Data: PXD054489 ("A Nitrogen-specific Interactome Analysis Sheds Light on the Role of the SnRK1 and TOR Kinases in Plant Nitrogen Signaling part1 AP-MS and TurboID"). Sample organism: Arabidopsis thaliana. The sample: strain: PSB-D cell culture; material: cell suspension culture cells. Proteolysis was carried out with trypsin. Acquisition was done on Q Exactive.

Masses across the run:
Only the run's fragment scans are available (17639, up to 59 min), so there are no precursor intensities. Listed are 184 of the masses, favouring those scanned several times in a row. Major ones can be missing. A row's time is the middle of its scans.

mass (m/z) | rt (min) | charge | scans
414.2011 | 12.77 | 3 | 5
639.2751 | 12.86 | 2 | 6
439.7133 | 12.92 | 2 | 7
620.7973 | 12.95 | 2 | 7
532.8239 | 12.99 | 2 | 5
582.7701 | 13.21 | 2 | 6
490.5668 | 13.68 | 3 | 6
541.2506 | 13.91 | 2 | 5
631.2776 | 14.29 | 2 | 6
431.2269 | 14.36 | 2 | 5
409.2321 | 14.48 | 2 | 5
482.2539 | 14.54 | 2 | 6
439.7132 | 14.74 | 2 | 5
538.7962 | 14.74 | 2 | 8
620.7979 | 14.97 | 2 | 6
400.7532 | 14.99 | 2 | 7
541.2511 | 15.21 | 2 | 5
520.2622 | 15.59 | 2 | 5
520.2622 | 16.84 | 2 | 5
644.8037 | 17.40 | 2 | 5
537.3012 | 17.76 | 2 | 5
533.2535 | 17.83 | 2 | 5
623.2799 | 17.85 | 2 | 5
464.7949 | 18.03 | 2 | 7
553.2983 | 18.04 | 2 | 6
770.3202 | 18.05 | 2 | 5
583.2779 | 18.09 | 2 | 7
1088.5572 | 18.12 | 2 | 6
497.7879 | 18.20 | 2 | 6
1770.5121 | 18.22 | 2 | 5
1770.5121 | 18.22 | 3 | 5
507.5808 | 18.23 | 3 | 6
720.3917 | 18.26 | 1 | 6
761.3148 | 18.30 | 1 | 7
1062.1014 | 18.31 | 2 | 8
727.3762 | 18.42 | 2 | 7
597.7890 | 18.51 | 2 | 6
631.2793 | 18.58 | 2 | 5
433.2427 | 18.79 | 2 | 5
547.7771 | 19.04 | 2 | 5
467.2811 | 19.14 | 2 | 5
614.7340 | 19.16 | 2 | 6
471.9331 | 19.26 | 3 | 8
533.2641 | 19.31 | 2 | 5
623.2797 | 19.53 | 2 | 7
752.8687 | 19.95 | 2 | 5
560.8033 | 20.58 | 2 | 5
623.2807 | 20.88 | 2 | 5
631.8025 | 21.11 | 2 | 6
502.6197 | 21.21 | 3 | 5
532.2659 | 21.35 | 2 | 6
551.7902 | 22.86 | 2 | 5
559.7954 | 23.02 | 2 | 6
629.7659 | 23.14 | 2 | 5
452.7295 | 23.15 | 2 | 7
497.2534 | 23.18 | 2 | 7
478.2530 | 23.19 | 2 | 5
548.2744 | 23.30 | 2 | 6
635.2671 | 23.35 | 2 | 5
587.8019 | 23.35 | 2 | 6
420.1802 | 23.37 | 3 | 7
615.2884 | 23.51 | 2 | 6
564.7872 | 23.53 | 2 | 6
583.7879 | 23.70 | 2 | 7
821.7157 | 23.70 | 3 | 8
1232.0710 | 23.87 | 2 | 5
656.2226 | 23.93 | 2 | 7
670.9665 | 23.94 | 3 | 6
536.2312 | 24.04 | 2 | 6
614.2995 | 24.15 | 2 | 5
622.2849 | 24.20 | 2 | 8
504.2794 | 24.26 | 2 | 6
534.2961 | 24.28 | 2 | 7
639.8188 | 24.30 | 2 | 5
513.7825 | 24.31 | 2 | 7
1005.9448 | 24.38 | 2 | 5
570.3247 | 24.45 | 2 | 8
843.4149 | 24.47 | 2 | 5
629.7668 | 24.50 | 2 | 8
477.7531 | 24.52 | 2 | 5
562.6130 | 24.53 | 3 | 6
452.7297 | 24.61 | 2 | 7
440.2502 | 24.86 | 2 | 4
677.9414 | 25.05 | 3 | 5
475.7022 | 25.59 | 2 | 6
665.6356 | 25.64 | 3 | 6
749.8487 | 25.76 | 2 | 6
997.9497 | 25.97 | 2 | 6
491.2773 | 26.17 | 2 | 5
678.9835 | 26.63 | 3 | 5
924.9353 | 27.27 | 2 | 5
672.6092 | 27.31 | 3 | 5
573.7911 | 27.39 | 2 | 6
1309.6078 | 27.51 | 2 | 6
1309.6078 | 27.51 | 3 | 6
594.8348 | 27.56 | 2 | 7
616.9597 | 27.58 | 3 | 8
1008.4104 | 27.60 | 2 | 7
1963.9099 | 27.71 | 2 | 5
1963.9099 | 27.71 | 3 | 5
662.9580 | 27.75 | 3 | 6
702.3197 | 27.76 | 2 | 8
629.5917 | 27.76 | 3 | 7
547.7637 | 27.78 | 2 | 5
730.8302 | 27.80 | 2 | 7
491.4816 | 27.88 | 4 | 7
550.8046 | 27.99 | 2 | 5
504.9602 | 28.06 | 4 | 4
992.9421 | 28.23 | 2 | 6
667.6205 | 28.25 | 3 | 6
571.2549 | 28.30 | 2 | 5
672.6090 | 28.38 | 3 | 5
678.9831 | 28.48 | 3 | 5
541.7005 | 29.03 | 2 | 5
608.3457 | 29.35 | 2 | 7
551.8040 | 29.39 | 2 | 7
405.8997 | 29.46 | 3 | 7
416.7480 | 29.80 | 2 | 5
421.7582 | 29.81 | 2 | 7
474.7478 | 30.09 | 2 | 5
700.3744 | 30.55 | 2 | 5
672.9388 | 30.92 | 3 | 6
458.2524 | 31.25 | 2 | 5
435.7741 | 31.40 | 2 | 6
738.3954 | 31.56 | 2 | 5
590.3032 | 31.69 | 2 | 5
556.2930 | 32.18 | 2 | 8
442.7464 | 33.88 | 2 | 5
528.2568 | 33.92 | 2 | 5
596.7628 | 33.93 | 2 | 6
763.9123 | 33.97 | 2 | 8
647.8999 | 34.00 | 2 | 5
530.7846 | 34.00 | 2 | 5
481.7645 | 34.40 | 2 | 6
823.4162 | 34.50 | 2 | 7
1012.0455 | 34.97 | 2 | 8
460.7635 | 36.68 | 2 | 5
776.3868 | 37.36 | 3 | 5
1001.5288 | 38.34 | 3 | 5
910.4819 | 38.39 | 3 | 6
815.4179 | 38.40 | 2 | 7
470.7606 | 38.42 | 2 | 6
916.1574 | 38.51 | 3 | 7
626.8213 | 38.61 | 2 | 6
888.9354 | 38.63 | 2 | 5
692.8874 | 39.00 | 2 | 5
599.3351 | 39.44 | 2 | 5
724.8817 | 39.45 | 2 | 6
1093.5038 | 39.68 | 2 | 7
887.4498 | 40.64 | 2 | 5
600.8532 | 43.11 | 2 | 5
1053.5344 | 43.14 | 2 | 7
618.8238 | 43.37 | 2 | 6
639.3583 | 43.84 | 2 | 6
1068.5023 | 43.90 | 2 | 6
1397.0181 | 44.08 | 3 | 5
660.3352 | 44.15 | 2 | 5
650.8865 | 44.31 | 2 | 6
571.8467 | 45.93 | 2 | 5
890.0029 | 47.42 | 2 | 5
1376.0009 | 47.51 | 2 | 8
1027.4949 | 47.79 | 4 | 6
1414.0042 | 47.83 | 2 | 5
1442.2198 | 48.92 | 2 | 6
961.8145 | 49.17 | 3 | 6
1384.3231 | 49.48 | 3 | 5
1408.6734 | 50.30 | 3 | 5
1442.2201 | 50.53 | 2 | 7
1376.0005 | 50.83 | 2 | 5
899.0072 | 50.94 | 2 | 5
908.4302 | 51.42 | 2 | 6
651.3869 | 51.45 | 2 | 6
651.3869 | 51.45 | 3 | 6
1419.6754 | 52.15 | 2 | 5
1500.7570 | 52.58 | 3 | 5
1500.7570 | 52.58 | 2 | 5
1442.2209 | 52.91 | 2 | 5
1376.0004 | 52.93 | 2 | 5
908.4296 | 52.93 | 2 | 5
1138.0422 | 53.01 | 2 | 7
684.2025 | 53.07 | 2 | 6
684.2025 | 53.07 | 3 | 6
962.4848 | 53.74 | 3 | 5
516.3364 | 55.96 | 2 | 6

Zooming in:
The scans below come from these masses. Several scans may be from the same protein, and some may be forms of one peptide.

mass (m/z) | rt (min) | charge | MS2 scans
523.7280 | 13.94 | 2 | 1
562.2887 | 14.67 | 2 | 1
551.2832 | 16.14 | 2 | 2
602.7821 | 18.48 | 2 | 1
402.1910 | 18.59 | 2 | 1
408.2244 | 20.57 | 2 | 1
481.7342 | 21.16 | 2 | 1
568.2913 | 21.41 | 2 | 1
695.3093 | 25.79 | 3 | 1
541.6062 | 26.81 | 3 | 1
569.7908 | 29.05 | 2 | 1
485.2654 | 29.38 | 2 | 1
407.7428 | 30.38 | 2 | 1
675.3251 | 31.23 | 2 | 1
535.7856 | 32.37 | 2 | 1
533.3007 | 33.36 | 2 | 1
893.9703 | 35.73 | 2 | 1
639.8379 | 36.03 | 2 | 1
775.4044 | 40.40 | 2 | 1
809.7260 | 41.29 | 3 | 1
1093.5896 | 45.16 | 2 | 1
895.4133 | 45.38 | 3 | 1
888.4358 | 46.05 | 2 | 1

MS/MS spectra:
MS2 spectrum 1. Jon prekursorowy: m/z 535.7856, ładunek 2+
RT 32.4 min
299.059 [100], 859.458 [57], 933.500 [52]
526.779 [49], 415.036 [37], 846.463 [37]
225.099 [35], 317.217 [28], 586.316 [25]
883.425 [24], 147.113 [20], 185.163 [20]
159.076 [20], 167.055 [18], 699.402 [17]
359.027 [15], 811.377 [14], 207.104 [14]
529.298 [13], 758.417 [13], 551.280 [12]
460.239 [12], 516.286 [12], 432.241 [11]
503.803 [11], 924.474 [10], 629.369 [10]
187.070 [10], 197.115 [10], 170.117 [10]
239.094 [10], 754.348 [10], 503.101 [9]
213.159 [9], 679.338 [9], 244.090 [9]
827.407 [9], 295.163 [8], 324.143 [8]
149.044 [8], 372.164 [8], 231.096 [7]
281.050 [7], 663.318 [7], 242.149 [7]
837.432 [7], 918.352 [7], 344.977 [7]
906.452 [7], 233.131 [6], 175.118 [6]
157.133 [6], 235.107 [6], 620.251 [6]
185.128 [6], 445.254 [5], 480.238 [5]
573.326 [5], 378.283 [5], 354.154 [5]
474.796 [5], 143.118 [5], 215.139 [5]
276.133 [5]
Interpretation: HSFLGPN[Deamidated]GLK
Confidence in the match: 0.99
Identified fragments: 933.500 y9, 526.779 prec-H2O++, 846.463 y8, 225.099 b2, 317.217 y3, 586.316 y6, 147.113 y1, 699.402 y7, 811.377 b8, 529.298 y5, 432.241 y4, 754.348 b7, 372.164 b3, 906.452 b9-H2O, 354.154 b3-H2O

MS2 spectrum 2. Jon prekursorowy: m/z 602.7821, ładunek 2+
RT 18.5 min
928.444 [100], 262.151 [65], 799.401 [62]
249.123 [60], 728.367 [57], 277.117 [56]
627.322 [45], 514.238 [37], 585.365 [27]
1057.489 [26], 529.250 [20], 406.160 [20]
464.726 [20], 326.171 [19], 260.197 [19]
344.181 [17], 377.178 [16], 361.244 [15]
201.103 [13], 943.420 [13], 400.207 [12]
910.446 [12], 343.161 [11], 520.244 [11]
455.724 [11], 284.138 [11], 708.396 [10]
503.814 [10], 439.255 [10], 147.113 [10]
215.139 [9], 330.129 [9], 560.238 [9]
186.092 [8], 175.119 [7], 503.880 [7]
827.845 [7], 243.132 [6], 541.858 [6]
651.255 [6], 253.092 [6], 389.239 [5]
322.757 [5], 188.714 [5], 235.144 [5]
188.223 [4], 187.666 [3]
Interpretation: FEEATIHDSR
Confidence in the match: 0.99
Identified fragments: 928.444 y8, 262.151 y2, 799.401 y7, 249.123 a2, 728.367 y6, 277.117 b2, 627.322 y5, 514.238 y4, 1057.489 y9, 529.250 y9++, 406.160 b3, 464.726 y8++, 377.178 y3, 943.420 b8, 400.207 y7++, 520.244 y9-H2O++, 455.724 y8-H2O++, 215.139 internal-TI, 330.129 internal-EEA, 560.238 b5-H2O, 175.119 y1, 253.092 internal-HD

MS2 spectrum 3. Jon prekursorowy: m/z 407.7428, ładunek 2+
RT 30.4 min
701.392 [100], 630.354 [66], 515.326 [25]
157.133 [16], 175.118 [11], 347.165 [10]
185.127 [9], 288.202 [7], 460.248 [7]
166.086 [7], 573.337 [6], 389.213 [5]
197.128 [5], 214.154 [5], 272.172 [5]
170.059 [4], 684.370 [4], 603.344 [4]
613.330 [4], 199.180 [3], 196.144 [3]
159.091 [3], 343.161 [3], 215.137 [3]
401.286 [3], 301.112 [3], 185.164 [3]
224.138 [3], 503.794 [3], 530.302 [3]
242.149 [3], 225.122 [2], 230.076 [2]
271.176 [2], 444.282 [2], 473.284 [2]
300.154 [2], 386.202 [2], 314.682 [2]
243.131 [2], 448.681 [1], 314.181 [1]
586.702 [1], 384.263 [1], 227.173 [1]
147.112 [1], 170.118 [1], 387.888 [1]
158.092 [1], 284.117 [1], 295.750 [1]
Interpretation: IADNLLR
Confidence in the match: 0.99
Identified fragments: 701.392 y6, 630.354 y5, 515.326 y4, 157.133 a2, 175.118 y1, 185.127 b2, 288.202 y2, 684.370 y6-NH3, 613.330 y5-NH3, 199.180 internal-LL-CO, 343.161 internal-DNL, 401.286 y3, 301.112 internal-ADN, 230.076 internal-DN, 271.176 y2-NH3, 300.154 b3, 384.263 y3-NH3, 227.173 internal-LL, 158.092 y1-NH3

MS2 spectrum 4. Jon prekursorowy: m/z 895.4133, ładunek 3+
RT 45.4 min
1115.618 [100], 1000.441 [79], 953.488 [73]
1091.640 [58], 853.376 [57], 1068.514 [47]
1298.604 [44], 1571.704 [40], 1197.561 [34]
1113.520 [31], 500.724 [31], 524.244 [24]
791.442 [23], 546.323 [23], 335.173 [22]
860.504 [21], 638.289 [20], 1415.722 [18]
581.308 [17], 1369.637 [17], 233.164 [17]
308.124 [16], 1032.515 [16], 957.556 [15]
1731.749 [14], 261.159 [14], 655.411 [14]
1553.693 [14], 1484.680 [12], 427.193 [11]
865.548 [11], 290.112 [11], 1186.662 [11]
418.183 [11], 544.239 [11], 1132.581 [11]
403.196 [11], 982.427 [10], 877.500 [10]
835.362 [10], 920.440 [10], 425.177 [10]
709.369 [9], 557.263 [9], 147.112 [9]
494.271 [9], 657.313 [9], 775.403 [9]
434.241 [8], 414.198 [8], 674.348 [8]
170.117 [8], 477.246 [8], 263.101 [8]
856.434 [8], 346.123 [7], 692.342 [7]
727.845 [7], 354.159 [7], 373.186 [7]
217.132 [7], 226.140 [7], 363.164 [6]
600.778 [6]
Interpretation: HSEAVNSQFISDATEDPFQFVGMK
Confidence in the match: 0.99
Identified fragments: 1000.441 b9, 953.488 y8, 853.376 b8, 1068.514 y9, 1298.604 y11, 1571.704 y14, 1197.561 y10, 1113.520 b10, 500.724 b9++, 524.244 b5, 335.173 y3, 638.289 b6, 581.308 y5, 1369.637 y12, 1731.749 b16, 1553.693 y14-H2O, 1484.680 y13, 427.193 b8++, 418.183 b8-H2O++, 982.427 b9-H2O, 835.362 b8-H2O, 425.177 b4, 709.369 y6, 557.263 b10++, 147.112 y1, 434.241 y4, 414.198 internal-EAVN, 477.246 y8++, 856.434 y7, 346.123 internal-TED, 692.342 y6-NH3, 354.159 b7-H2O++, 373.186 internal-PFQ, 363.164 b7++, 600.778 b11++
Probable co-eluting peptide: LFIDNAPLNPSIATFR (2+), giving 261.159 b2, 494.271 y4, 674.348 b6, 791.442 y7, 1115.618 y10, 1415.722 y13

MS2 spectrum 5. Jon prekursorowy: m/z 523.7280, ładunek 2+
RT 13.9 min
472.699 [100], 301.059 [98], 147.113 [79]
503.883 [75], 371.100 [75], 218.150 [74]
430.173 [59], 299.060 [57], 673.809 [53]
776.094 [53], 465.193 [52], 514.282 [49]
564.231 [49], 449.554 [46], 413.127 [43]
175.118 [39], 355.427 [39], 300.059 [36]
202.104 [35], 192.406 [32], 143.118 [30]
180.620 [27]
Interpretation: none found

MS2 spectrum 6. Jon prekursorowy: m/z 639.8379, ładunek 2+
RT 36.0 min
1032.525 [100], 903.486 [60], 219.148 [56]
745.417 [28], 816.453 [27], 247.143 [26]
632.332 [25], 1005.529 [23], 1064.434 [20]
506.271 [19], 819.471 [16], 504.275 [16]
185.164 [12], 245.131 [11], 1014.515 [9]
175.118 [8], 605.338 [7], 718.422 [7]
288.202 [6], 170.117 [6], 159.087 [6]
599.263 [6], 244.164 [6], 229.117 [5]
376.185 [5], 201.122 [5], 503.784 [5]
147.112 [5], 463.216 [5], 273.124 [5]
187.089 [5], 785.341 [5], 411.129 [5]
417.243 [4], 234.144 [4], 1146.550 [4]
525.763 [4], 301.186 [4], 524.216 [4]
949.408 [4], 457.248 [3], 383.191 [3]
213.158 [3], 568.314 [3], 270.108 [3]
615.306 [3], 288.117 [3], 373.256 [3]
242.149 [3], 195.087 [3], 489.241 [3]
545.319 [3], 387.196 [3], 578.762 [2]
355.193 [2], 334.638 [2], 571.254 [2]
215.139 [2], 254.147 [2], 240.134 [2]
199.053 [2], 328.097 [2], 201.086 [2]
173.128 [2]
Interpretation: FVESALQSELR
Confidence in the match: 0.99
Identified fragments: 1032.525 y9, 903.486 y8, 219.148 a2, 745.417 y6, 816.453 y7, 247.143 b2, 632.332 y5, 504.275 y4, 1014.515 y9-H2O, 175.118 y1, 288.202 y2, 229.117 internal-VE, 376.185 b3, 201.122 internal-VE-CO, 463.216 b4, 417.243 y3, 270.108 internal-ESA-H2O, 615.306 y5-NH3, 288.117 internal-ESA, 242.149 internal-LQ

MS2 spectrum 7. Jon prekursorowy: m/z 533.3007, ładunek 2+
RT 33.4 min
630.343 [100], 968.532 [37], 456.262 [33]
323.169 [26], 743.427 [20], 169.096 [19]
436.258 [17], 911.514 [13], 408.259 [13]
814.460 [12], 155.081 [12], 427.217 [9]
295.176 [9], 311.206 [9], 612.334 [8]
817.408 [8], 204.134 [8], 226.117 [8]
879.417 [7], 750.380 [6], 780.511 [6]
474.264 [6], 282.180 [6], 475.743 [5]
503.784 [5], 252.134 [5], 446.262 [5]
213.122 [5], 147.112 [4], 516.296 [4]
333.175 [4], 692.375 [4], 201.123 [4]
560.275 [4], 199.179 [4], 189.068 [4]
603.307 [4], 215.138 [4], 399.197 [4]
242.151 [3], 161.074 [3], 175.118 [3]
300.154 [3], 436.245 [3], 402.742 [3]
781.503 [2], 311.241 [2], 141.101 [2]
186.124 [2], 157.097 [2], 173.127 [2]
Interpretation: PGPAIPSLEGK
Confidence in the match: 0.99
Identified fragments: 630.343 y6, 968.532 y10, 456.262 y9++, 323.169 b4, 743.427 y7, 169.096 internal-PA, 436.258 b5, 911.514 y9, 408.259 a5, 814.460 y8, 155.081 b2, 427.217 internal-PSLE, 295.176 a4, 612.334 y6-H2O, 204.134 y2, 226.117 internal-GPA, 282.180 internal-PAI, 252.134 b3, 446.262 y4, 147.112 y1, 333.175 y3, 201.123 internal-SL, 300.154 internal-LEG, 141.101 internal-PA-CO, 186.124 y2-H2O, 173.127 internal-SL-CO

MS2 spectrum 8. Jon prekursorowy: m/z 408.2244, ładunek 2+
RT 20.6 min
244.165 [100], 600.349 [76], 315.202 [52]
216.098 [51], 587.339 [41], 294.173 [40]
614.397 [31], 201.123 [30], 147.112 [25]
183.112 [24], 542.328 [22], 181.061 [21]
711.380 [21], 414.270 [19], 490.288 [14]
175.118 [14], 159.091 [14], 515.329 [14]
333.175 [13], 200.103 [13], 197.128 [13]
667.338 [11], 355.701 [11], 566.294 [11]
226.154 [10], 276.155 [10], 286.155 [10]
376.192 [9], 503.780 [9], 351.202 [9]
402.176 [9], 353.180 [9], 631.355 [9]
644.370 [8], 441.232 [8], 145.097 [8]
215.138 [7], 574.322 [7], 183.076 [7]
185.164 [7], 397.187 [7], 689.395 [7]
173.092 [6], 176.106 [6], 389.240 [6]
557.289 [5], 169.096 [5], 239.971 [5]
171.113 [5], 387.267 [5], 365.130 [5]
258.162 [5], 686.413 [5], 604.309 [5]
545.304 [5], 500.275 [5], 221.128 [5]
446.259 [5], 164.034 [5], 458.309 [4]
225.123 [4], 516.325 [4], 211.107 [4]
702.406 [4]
Interpretation: SQWVAPK
Confidence in the match: 0.98
Identified fragments: 244.165 y2, 600.349 y5, 315.202 y3, 216.098 b2, 147.112 y1, 711.380 y6-NH3, 414.270 y4, 159.091 imm. W, 226.154 y2-H2O, 402.176 b3

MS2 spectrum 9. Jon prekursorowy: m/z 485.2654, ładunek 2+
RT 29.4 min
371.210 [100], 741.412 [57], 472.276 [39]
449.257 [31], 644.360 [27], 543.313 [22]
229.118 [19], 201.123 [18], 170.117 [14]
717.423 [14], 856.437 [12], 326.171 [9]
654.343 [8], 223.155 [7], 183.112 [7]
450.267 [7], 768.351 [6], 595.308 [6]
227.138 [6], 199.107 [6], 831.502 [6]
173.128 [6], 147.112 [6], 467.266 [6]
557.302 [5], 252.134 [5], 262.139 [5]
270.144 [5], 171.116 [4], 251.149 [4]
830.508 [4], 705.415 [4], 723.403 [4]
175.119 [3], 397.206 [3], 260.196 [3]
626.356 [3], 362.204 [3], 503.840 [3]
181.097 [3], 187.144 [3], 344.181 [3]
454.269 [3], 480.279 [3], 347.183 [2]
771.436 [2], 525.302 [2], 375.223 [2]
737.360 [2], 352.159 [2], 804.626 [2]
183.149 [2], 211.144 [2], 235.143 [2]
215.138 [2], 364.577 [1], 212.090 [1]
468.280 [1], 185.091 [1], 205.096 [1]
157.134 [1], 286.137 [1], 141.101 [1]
Interpretation: IDPTAPLDK
Confidence in the match: 0.99
Identified fragments: 371.210 y7++, 741.412 y7, 472.276 y4, 644.360 y6, 543.313 y5, 229.118 b2, 201.123 a2, 856.437 y8, 326.171 b3, 595.308 b6, 199.107 internal-PT, 147.112 y1, 252.134 internal-PTA-H2O, 262.139 y2, 270.144 internal-PTA, 723.403 y7-H2O, 397.206 internal-APLD, 362.204 y7-H2O++, 181.097 internal-PT-H2O, 454.269 y4-H2O, 480.279 internal-PTAPL, 525.302 y5-H2O, 375.223 y3, 183.149 internal-PL-CO, 211.144 internal-PL

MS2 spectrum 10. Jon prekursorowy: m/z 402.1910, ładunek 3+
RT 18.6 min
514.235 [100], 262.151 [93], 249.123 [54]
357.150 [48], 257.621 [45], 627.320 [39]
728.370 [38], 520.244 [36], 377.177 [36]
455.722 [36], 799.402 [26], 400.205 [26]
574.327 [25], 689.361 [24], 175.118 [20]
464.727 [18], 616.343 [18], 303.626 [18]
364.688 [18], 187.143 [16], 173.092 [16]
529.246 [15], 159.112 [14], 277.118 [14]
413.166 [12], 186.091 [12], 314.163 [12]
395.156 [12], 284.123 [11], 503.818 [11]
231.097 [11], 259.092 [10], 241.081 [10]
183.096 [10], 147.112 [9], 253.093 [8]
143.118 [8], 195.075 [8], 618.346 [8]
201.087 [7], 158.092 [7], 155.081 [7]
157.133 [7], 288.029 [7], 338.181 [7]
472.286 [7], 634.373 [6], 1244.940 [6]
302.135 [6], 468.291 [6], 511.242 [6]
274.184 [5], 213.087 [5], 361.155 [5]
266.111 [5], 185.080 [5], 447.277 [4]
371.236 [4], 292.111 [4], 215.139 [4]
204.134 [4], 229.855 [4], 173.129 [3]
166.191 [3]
Same neutral mass as scan 2, at another charge and at about the same time. The peaks in common include that scan's y3, y4, y5, y6, y7, y7++, y8++ and y9++.
Interpretation: FEEATIHDSR
Confidence in the match: 0.99
Identified fragments: 514.235 y4, 262.151 y2, 249.123 a2, 257.621 y4++, 627.320 y5, 728.370 y6, 520.244 y9-H2O++, 377.177 y3, 455.722 y8-H2O++, 799.402 y7, 400.205 y7++, 175.118 y1, 464.727 y8++, 364.688 y6++, 187.143 internal-TI-CO, 173.092 internal-AT, 529.246 y9++, 277.118 b2, 314.163 y5++, 284.123 internal-EAT-H2O, 231.097 internal-EE-CO, 259.092 internal-EE, 241.081 internal-EE-H2O, 253.093 internal-HD, 201.087 internal-EA, 158.092 y1-NH3, 155.081 internal-AT-H2O, 302.135 internal-EAT, 215.139 internal-TI

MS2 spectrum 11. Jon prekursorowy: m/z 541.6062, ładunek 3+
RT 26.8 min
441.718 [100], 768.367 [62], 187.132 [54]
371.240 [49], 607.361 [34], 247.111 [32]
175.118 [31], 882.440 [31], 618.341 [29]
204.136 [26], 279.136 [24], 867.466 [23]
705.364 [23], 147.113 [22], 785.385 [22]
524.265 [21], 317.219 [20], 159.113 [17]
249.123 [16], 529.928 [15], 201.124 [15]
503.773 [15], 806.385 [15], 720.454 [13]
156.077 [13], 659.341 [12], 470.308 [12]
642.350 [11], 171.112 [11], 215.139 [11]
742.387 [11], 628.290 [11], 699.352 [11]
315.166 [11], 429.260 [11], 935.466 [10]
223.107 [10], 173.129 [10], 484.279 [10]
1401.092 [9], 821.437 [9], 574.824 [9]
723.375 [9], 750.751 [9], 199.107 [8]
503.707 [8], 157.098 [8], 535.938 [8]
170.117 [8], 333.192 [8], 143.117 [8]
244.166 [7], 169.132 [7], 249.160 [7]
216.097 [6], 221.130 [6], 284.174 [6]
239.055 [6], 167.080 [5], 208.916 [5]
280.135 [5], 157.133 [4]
Interpretation: EGSNSYQHLHVPVR
Confidence in the match: 0.99
Identified fragments: 371.240 y3, 607.361 y5, 175.118 y1, 618.341 y10++, 720.454 y6, 470.308 y4, 429.260 y7++, 574.824 y9++, 535.938 prec-NH3+++

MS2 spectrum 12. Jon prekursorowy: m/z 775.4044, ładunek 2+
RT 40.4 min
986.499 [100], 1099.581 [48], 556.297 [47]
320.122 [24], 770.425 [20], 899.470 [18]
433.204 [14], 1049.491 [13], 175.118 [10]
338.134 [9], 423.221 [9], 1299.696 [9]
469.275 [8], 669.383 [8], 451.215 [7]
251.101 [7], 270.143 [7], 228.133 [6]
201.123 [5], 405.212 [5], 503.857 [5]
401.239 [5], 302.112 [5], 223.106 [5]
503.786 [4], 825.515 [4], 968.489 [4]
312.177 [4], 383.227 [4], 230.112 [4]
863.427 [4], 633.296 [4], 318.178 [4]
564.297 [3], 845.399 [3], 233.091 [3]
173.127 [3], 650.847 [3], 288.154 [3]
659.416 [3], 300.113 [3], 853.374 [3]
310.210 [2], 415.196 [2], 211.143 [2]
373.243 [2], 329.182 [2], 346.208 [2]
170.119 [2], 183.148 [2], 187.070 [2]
Interpretation: YSSLISETIPFHR
Confidence in the match: 0.99
Identified fragments: 986.499 y8, 1099.581 y9, 556.297 y4, 320.122 b3-H2O, 770.425 y6, 899.470 y7, 433.204 b4-H2O, 175.118 y1, 338.134 b3, 423.221 a4, 1299.696 y11, 669.383 y5, 451.215 b4, 251.101 b2, 270.143 internal-SSL-H2O, 201.123 internal-SL, 401.239 internal-SSLI, 223.106 a2, 968.489 y8-H2O, 312.177 y2, 564.297 b5, 233.091 b2-H2O, 173.127 internal-SL-CO, 288.154 internal-SSL, 211.143 internal-IP, 183.148 internal-IP-CO

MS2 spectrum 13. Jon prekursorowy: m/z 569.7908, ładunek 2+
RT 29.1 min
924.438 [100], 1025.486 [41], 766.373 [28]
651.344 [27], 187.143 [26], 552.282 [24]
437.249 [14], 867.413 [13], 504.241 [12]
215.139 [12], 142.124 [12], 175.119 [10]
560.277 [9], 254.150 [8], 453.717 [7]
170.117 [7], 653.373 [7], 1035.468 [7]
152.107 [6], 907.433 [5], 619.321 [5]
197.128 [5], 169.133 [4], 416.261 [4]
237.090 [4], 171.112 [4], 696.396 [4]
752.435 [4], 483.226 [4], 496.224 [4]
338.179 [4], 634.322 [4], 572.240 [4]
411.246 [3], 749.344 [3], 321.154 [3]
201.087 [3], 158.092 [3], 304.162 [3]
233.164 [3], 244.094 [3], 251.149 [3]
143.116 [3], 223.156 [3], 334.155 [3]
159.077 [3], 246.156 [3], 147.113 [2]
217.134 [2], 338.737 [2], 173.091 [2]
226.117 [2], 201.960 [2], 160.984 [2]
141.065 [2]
Interpretation: LTGTDVDVYR
Confidence in the match: 0.99
Identified fragments: 924.438 y8, 1025.486 y9, 766.373 y6, 651.344 y5, 187.143 a2, 437.249 y3, 867.413 y7, 504.241 y9-H2O++, 215.139 b2, 175.119 y1, 254.150 b3-H2O, 453.717 y8-H2O++, 197.128 b2-H2O, 338.179 y2, 634.322 y5-NH3, 749.344 y6-NH3, 321.154 y2-NH3, 158.092 y1-NH3, 159.077 internal-TG, 141.065 internal-TG-H2O

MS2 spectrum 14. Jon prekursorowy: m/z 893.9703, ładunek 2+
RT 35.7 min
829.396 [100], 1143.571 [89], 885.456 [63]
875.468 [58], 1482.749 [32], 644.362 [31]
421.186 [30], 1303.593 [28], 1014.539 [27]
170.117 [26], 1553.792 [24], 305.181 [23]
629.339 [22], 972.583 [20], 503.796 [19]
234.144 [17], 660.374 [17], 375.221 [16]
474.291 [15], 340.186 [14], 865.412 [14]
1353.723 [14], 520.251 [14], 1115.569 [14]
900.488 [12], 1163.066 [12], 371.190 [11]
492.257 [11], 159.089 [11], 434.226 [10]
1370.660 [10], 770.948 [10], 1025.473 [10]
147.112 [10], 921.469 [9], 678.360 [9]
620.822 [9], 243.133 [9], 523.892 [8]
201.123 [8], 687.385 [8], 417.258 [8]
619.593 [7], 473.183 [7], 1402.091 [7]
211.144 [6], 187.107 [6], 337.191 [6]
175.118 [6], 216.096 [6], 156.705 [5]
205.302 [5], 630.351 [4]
Interpretation: RIFPDTVANEPLEASK
Confidence in the match: 0.99
Identified fragments: 1143.571 b10, 885.456 prec-NH3++, 1482.749 b13, 644.362 y6, 1014.539 b9, 1553.792 b14, 305.181 y3, 629.339 b5, 234.144 y2, 340.186 internal-EPL, 1353.723 b12, 900.488 b8, 434.226 y4, 1370.660 y13, 147.112 y1, 620.822 b11++, 243.133 internal-LE, 201.123 internal-TV, 417.258 b3, 211.144 internal-PL

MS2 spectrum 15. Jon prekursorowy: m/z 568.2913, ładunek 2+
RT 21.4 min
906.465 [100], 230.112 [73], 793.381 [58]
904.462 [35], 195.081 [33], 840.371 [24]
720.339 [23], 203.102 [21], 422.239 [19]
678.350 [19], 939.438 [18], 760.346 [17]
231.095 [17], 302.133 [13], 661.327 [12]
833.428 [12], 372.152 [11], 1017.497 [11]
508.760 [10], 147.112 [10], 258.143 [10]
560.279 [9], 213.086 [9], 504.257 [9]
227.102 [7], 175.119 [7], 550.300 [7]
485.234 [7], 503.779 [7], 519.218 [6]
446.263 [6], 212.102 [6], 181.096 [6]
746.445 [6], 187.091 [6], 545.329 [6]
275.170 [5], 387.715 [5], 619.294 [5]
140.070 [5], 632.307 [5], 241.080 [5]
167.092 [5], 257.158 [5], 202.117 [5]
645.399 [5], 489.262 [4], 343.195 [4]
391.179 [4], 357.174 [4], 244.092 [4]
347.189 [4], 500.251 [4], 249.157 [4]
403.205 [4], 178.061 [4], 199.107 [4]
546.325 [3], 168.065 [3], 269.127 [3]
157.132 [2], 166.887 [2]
Interpretation: TQIDQQFQK
Confidence in the match: 0.99
Identified fragments: 906.465 y7, 230.112 b2, 793.381 y6, 422.239 y3, 678.350 y5, 661.327 y5-NH3, 372.152 internal-DQQ, 1017.497 y8-NH3, 508.760 y8-H2O++, 147.112 y1, 258.143 y2-NH3, 213.086 b2-NH3, 550.300 y4, 485.234 internal-QIDQ, 519.218 internal-DQQF, 212.102 b2-H2O, 275.170 y2, 257.158 y2-H2O, 202.117 a2, 343.195 b3, 357.174 internal-QID, 244.092 internal-DQ

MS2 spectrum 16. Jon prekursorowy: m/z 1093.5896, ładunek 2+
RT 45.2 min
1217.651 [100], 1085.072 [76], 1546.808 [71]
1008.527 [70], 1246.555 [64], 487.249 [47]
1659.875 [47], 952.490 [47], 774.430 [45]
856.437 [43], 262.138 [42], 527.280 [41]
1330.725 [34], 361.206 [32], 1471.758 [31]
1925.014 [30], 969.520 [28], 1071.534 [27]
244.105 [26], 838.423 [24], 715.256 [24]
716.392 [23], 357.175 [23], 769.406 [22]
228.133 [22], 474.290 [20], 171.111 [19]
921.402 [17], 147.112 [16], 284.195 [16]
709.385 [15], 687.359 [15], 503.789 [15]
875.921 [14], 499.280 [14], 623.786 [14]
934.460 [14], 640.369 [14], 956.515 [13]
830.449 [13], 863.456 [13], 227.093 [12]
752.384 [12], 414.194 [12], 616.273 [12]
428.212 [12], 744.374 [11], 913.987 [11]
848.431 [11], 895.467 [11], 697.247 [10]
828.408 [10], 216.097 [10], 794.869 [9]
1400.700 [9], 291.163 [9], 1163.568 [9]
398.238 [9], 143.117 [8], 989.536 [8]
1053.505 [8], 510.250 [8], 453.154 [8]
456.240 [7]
Interpretation: AVINELESLKPEFNQLVDK
Confidence in the match: 0.99
Identified fragments: 1217.651 y10, 1085.072 prec-NH3++, 1546.808 y13, 1008.527 y17++, 1659.875 y14, 952.490 b9-NH3, 856.437 b8, 262.138 y2, 527.280 b5, 1330.725 y11, 361.206 y3, 1925.014 b17, 969.520 b9, 1071.534 y9-H2O, 838.423 b8-H2O, 716.392 y6, 357.175 internal-INE, 769.406 b7, 228.133 internal-IN, 474.290 y4, 171.111 b2, 147.112 y1, 284.195 b3, 709.385 y12++, 640.369 b6, 830.449 y14++, 863.456 y7, 752.384 b7-NH3, 616.273 internal-PEFNQ, 848.431 b15-NH3++, 398.238 b4, 143.117 a2, 510.250 b5-NH3, 456.240 internal-VINE

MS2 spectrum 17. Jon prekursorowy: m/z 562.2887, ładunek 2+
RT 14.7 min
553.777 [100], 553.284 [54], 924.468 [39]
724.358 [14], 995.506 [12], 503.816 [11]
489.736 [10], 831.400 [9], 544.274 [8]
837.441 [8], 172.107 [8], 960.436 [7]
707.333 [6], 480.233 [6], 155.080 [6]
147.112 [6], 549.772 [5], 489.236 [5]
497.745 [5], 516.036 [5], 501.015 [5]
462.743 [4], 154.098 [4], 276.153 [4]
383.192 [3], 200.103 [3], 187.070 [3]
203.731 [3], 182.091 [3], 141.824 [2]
Interpretation: QASIYREEK
Confidence in the match: 0.99
Identified fragments: 553.777 prec-NH3++, 553.284 prec-H2O++, 924.468 y7, 724.358 y5, 995.506 y8, 489.736 y8-NH3++, 831.400 b7-NH3, 544.274 y4-NH3, 837.441 y6, 172.107 a2, 960.436 b8-NH3, 707.333 y5-NH3, 480.233 b8-H2O++, 147.112 y1, 489.236 b8++, 462.743 y7++, 276.153 y2, 383.192 b4-NH3, 200.103 b2, 182.091 b2-H2O

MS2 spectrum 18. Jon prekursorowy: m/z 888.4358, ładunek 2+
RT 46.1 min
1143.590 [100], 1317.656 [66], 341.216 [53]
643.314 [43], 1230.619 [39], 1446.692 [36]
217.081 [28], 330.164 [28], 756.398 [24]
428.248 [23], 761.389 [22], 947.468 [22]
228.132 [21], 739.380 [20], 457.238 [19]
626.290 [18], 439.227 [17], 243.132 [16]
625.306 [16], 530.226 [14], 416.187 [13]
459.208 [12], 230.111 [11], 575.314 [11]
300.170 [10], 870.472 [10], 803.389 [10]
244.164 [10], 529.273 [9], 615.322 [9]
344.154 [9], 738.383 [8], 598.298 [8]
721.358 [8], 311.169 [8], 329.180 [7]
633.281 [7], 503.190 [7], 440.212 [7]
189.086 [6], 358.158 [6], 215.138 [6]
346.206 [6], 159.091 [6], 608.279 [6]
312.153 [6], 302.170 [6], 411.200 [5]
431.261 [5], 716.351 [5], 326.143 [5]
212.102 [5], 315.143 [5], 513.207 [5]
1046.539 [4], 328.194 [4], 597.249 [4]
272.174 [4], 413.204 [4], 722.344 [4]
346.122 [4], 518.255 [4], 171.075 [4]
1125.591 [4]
Interpretation: TDLESSPVWWFSPPK
Confidence in the match: 0.99
Identified fragments: 1143.590 y9, 1317.656 y11, 341.216 y3, 1230.619 y10, 1446.692 y12, 217.081 b2, 330.164 b3, 428.248 y4, 761.389 y6, 947.468 y7, 243.132 internal-LE, 459.208 b4, 575.314 y5, 244.164 y2, 189.086 a2, 358.158 internal-DLE, 215.138 internal-LE-CO, 159.091 imm. W, 312.153 b3-H2O, 302.170 a3, 716.351 internal-PVWWF, 1046.539 y8, 1125.591 y9-H2O

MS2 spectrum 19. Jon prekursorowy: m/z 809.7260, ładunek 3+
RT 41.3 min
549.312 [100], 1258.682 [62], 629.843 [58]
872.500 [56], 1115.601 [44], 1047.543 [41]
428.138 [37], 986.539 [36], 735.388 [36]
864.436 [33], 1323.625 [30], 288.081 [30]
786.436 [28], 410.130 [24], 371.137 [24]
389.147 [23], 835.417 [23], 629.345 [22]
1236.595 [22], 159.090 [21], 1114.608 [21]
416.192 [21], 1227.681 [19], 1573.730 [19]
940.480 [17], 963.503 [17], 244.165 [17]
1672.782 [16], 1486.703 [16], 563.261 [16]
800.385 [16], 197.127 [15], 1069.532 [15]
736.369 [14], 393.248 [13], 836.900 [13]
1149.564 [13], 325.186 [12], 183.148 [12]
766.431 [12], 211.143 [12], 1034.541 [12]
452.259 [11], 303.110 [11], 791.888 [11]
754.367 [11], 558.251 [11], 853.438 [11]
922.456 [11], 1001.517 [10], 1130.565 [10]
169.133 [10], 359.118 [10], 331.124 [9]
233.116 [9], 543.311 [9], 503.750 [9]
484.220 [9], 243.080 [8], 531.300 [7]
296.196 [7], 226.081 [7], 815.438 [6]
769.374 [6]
Interpretation: QGGSDLPVVSYSSDAVEWPPAHK via the M+1 peak
Confidence in the match: 0.99
Identified fragments: 549.312 y5, 428.138 b5-NH3, 735.388 y6, 864.436 y7, 1323.625 y12, 835.417 b9-H2O, 1236.595 y11, 159.090 imm. W, 1573.730 y14, 940.480 b10, 963.503 y8, 1672.782 y15, 1486.703 y13, 736.369 b8-H2O, 836.900 y15++, 1149.564 y10, 1034.541 y9, 452.259 y4, 754.367 b8, 558.251 b6, 853.438 b9, 922.456 b10-H2O, 296.196 internal-PVV, 226.081 b3-NH3

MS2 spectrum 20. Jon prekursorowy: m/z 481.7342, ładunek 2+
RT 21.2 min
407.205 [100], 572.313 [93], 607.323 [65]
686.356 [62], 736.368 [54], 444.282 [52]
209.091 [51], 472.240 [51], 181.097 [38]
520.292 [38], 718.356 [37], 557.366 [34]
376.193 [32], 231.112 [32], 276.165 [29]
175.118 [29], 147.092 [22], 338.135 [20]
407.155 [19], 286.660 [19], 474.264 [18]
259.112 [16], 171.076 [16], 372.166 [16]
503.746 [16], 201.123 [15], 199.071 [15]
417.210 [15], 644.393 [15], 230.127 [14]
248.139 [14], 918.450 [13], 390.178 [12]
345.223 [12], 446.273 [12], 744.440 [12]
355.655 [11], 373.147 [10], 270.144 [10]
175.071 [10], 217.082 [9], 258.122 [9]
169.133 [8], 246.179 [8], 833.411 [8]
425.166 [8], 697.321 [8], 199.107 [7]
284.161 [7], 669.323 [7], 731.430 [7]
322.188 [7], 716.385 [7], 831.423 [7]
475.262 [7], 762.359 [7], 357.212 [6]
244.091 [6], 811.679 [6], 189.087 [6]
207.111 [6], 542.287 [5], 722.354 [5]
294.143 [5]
Interpretation: EPESIMTR
Confidence in the match: 0.99
Identified fragments: 407.205 y3, 607.323 y5, 736.368 y6, 209.091 b2-H2O, 520.292 y4, 718.356 y6-H2O, 276.165 y2, 175.118 y1, 338.135 b3-H2O, 417.210 y7++, 390.178 y3-NH3, 833.411 y7, 425.166 b4-H2O, 199.107 a2

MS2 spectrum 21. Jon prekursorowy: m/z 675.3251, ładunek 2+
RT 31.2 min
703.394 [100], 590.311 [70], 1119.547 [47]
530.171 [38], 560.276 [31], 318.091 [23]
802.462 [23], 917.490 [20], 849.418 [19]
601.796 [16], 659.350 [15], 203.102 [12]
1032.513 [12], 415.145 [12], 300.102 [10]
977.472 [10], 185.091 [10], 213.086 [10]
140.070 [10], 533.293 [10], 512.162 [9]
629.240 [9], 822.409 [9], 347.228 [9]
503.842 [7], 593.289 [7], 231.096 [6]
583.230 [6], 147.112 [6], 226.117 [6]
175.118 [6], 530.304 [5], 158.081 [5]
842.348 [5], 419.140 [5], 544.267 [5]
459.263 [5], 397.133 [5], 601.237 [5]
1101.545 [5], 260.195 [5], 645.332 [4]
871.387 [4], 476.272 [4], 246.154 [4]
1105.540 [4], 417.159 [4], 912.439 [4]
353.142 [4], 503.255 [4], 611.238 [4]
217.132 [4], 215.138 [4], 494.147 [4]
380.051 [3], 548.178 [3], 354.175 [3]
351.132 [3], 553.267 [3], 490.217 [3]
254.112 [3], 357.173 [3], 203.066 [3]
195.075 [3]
Interpretation: ETSDDVLGGESLK
Confidence in the match: 0.99
Identified fragments: 703.394 y7, 590.311 y6, 1119.547 y11, 530.171 b5-H2O, 560.276 y11++, 318.091 internal-SDD, 802.462 y8, 917.490 y9, 601.796 y12-H2O++, 203.102 a2, 1032.513 y10, 415.145 b4-H2O, 213.086 b2-H2O, 533.293 y5, 629.240 b6-H2O, 347.228 y3, 231.096 b2, 147.112 y1, 419.140 internal-TSDD, 1101.545 y11-H2O, 260.195 y2, 476.272 y4, 417.159 internal-SDDV, 548.178 b5, 357.173 internal-LGGE, 203.066 internal-SD

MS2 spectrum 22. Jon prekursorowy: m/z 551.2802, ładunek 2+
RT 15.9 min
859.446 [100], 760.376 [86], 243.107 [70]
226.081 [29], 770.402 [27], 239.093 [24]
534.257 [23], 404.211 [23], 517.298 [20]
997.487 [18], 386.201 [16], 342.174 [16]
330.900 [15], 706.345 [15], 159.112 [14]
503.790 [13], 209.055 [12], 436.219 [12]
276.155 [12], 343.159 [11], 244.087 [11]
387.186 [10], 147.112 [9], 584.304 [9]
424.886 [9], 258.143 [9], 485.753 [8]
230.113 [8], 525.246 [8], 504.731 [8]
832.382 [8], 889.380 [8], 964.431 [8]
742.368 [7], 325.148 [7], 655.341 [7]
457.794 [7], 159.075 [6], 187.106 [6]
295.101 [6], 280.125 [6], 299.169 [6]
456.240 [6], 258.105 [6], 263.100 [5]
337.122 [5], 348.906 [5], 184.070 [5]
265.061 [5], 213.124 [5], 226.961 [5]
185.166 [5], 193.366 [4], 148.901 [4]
Interpretation: NQVNEIQEK
Confidence in the match: 0.99
Identified fragments: 859.446 y7, 760.376 y6, 243.107 b2, 226.081 b2-NH3, 404.211 y3, 517.298 y4, 386.201 y3-H2O, 342.174 b3, 276.155 y2, 343.159 internal-VNE, 387.186 y3-NH3, 147.112 y1, 258.143 y2-H2O, 230.113 internal-QE-CO, 742.368 y6-H2O, 325.148 b3-NH3, 456.240 internal-VNEI, 258.105 internal-QE

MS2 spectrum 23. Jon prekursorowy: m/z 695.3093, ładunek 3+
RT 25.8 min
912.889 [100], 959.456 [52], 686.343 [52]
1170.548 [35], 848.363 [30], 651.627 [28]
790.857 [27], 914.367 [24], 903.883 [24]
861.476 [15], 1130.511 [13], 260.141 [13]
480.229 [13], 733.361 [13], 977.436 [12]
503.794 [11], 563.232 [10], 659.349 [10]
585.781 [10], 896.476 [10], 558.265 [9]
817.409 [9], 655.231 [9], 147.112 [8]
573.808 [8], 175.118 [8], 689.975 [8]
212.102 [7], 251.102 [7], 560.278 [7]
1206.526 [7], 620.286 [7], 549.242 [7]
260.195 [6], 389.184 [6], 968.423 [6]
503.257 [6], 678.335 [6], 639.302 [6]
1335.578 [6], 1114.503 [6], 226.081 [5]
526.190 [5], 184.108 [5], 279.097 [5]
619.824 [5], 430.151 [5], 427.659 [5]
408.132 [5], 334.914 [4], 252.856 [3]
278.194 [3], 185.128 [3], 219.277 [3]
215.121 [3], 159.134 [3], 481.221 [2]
Interpretation: MKEDGTDHPNPEIAEMNR
Confidence in the match: 0.99
Identified fragments: 912.889 y16++, 959.456 y8, 1170.548 y10, 848.363 y15++, 651.627 y17+++, 790.857 y14++, 914.367 b8, 903.883 y16-H2O++, 260.141 b2, 480.229 y8++, 733.361 y6, 563.232 b10++, 585.781 y10++, 175.118 y1, 212.102 internal-PN, 620.286 y5, 549.242 y4, 389.184 b3, 968.423 y17-NH3++, 184.108 internal-PN-CO, 185.128 internal-IA

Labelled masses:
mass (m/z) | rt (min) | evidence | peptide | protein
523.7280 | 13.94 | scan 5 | unlabelled | -
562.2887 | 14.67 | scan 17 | QASIYREEK | AMSH3
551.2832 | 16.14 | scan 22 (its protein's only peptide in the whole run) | NQVNEIQEK | MBP2C (rests on one peptide)
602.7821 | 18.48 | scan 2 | FEEATIHDSR | Uncharacterized protein AT4g12540 (Q9SU31)
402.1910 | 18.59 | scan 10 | FEEATIHDSR | Uncharacterized protein AT4g12540 (Q9SU31)
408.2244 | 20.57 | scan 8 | SQWVAPK | a variant or close relative of AMSH3
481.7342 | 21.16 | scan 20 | EPESIMTR | Uncharacterized protein AT4g12540 (Q9SU31)
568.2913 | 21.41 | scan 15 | TQIDQQFQK | AMSH3
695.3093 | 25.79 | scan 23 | MKEDGTDHPNPEIAEMNR | PRP38
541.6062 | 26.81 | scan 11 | EGSNSYQHLHVPVR | AMSH3
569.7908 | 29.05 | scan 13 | LTGTDVDVYR | PRP38
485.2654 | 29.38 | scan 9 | IDPTAPLDK | ADH2
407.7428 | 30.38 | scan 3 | IADNLLR | AMSH3
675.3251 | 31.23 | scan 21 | ETSDDVLGGESLK | Uncharacterized protein AT4g12540 (Q9SU31)
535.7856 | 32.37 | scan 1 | HSFLGPN[Deamidated]GLK | AMSH3
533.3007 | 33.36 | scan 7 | PGPAIPSLEGK | AMSH3
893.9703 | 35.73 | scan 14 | RIFPDTVANEPLEASK | Uncharacterized protein AT4g12540 (Q9SU31)
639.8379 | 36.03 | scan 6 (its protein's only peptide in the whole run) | FVESALQSELR | RRP45A (rests on one peptide)
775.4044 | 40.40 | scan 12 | YSSLISETIPFHR | AMSH3
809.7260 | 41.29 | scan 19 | QGGSDLPVVSYSSDAVEWPPAHK via the M+1 peak | a variant or close relative of AMSH3
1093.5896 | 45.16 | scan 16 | AVINELESLKPEFNQLVDK | AMSH3
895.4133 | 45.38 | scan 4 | HSEAVNSQFISDATEDPFQFVGMK | AMSH3
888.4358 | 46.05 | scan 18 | TDLESSPVWWFSPPK | Uncharacterized protein AT4g12540 (Q9SU31)

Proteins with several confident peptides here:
- Scans 1, 3, 4, 7, 8, 11, 12, 15, 16, 17 and 19: 11 peptides of AMSH-like ubiquitin thioesterase 3 (AMSH3, Q5PNU3) or of its close relatives.
- Scans 2, 10, 14, 18, 20 and 21: 5 peptides of Uncharacterized protein AT4g12540 (At4g12540, Q9SU31). These scans cover residues 193-221, 327-341, 391-398 and 416-425 of its 461 residues.
- Scans 13 and 23: 2 peptides of Pre-mRNA-splicing factor 38 (PRP38, Q8LB54). These scans cover residues 109-118 and 326-343 of its 355 residues.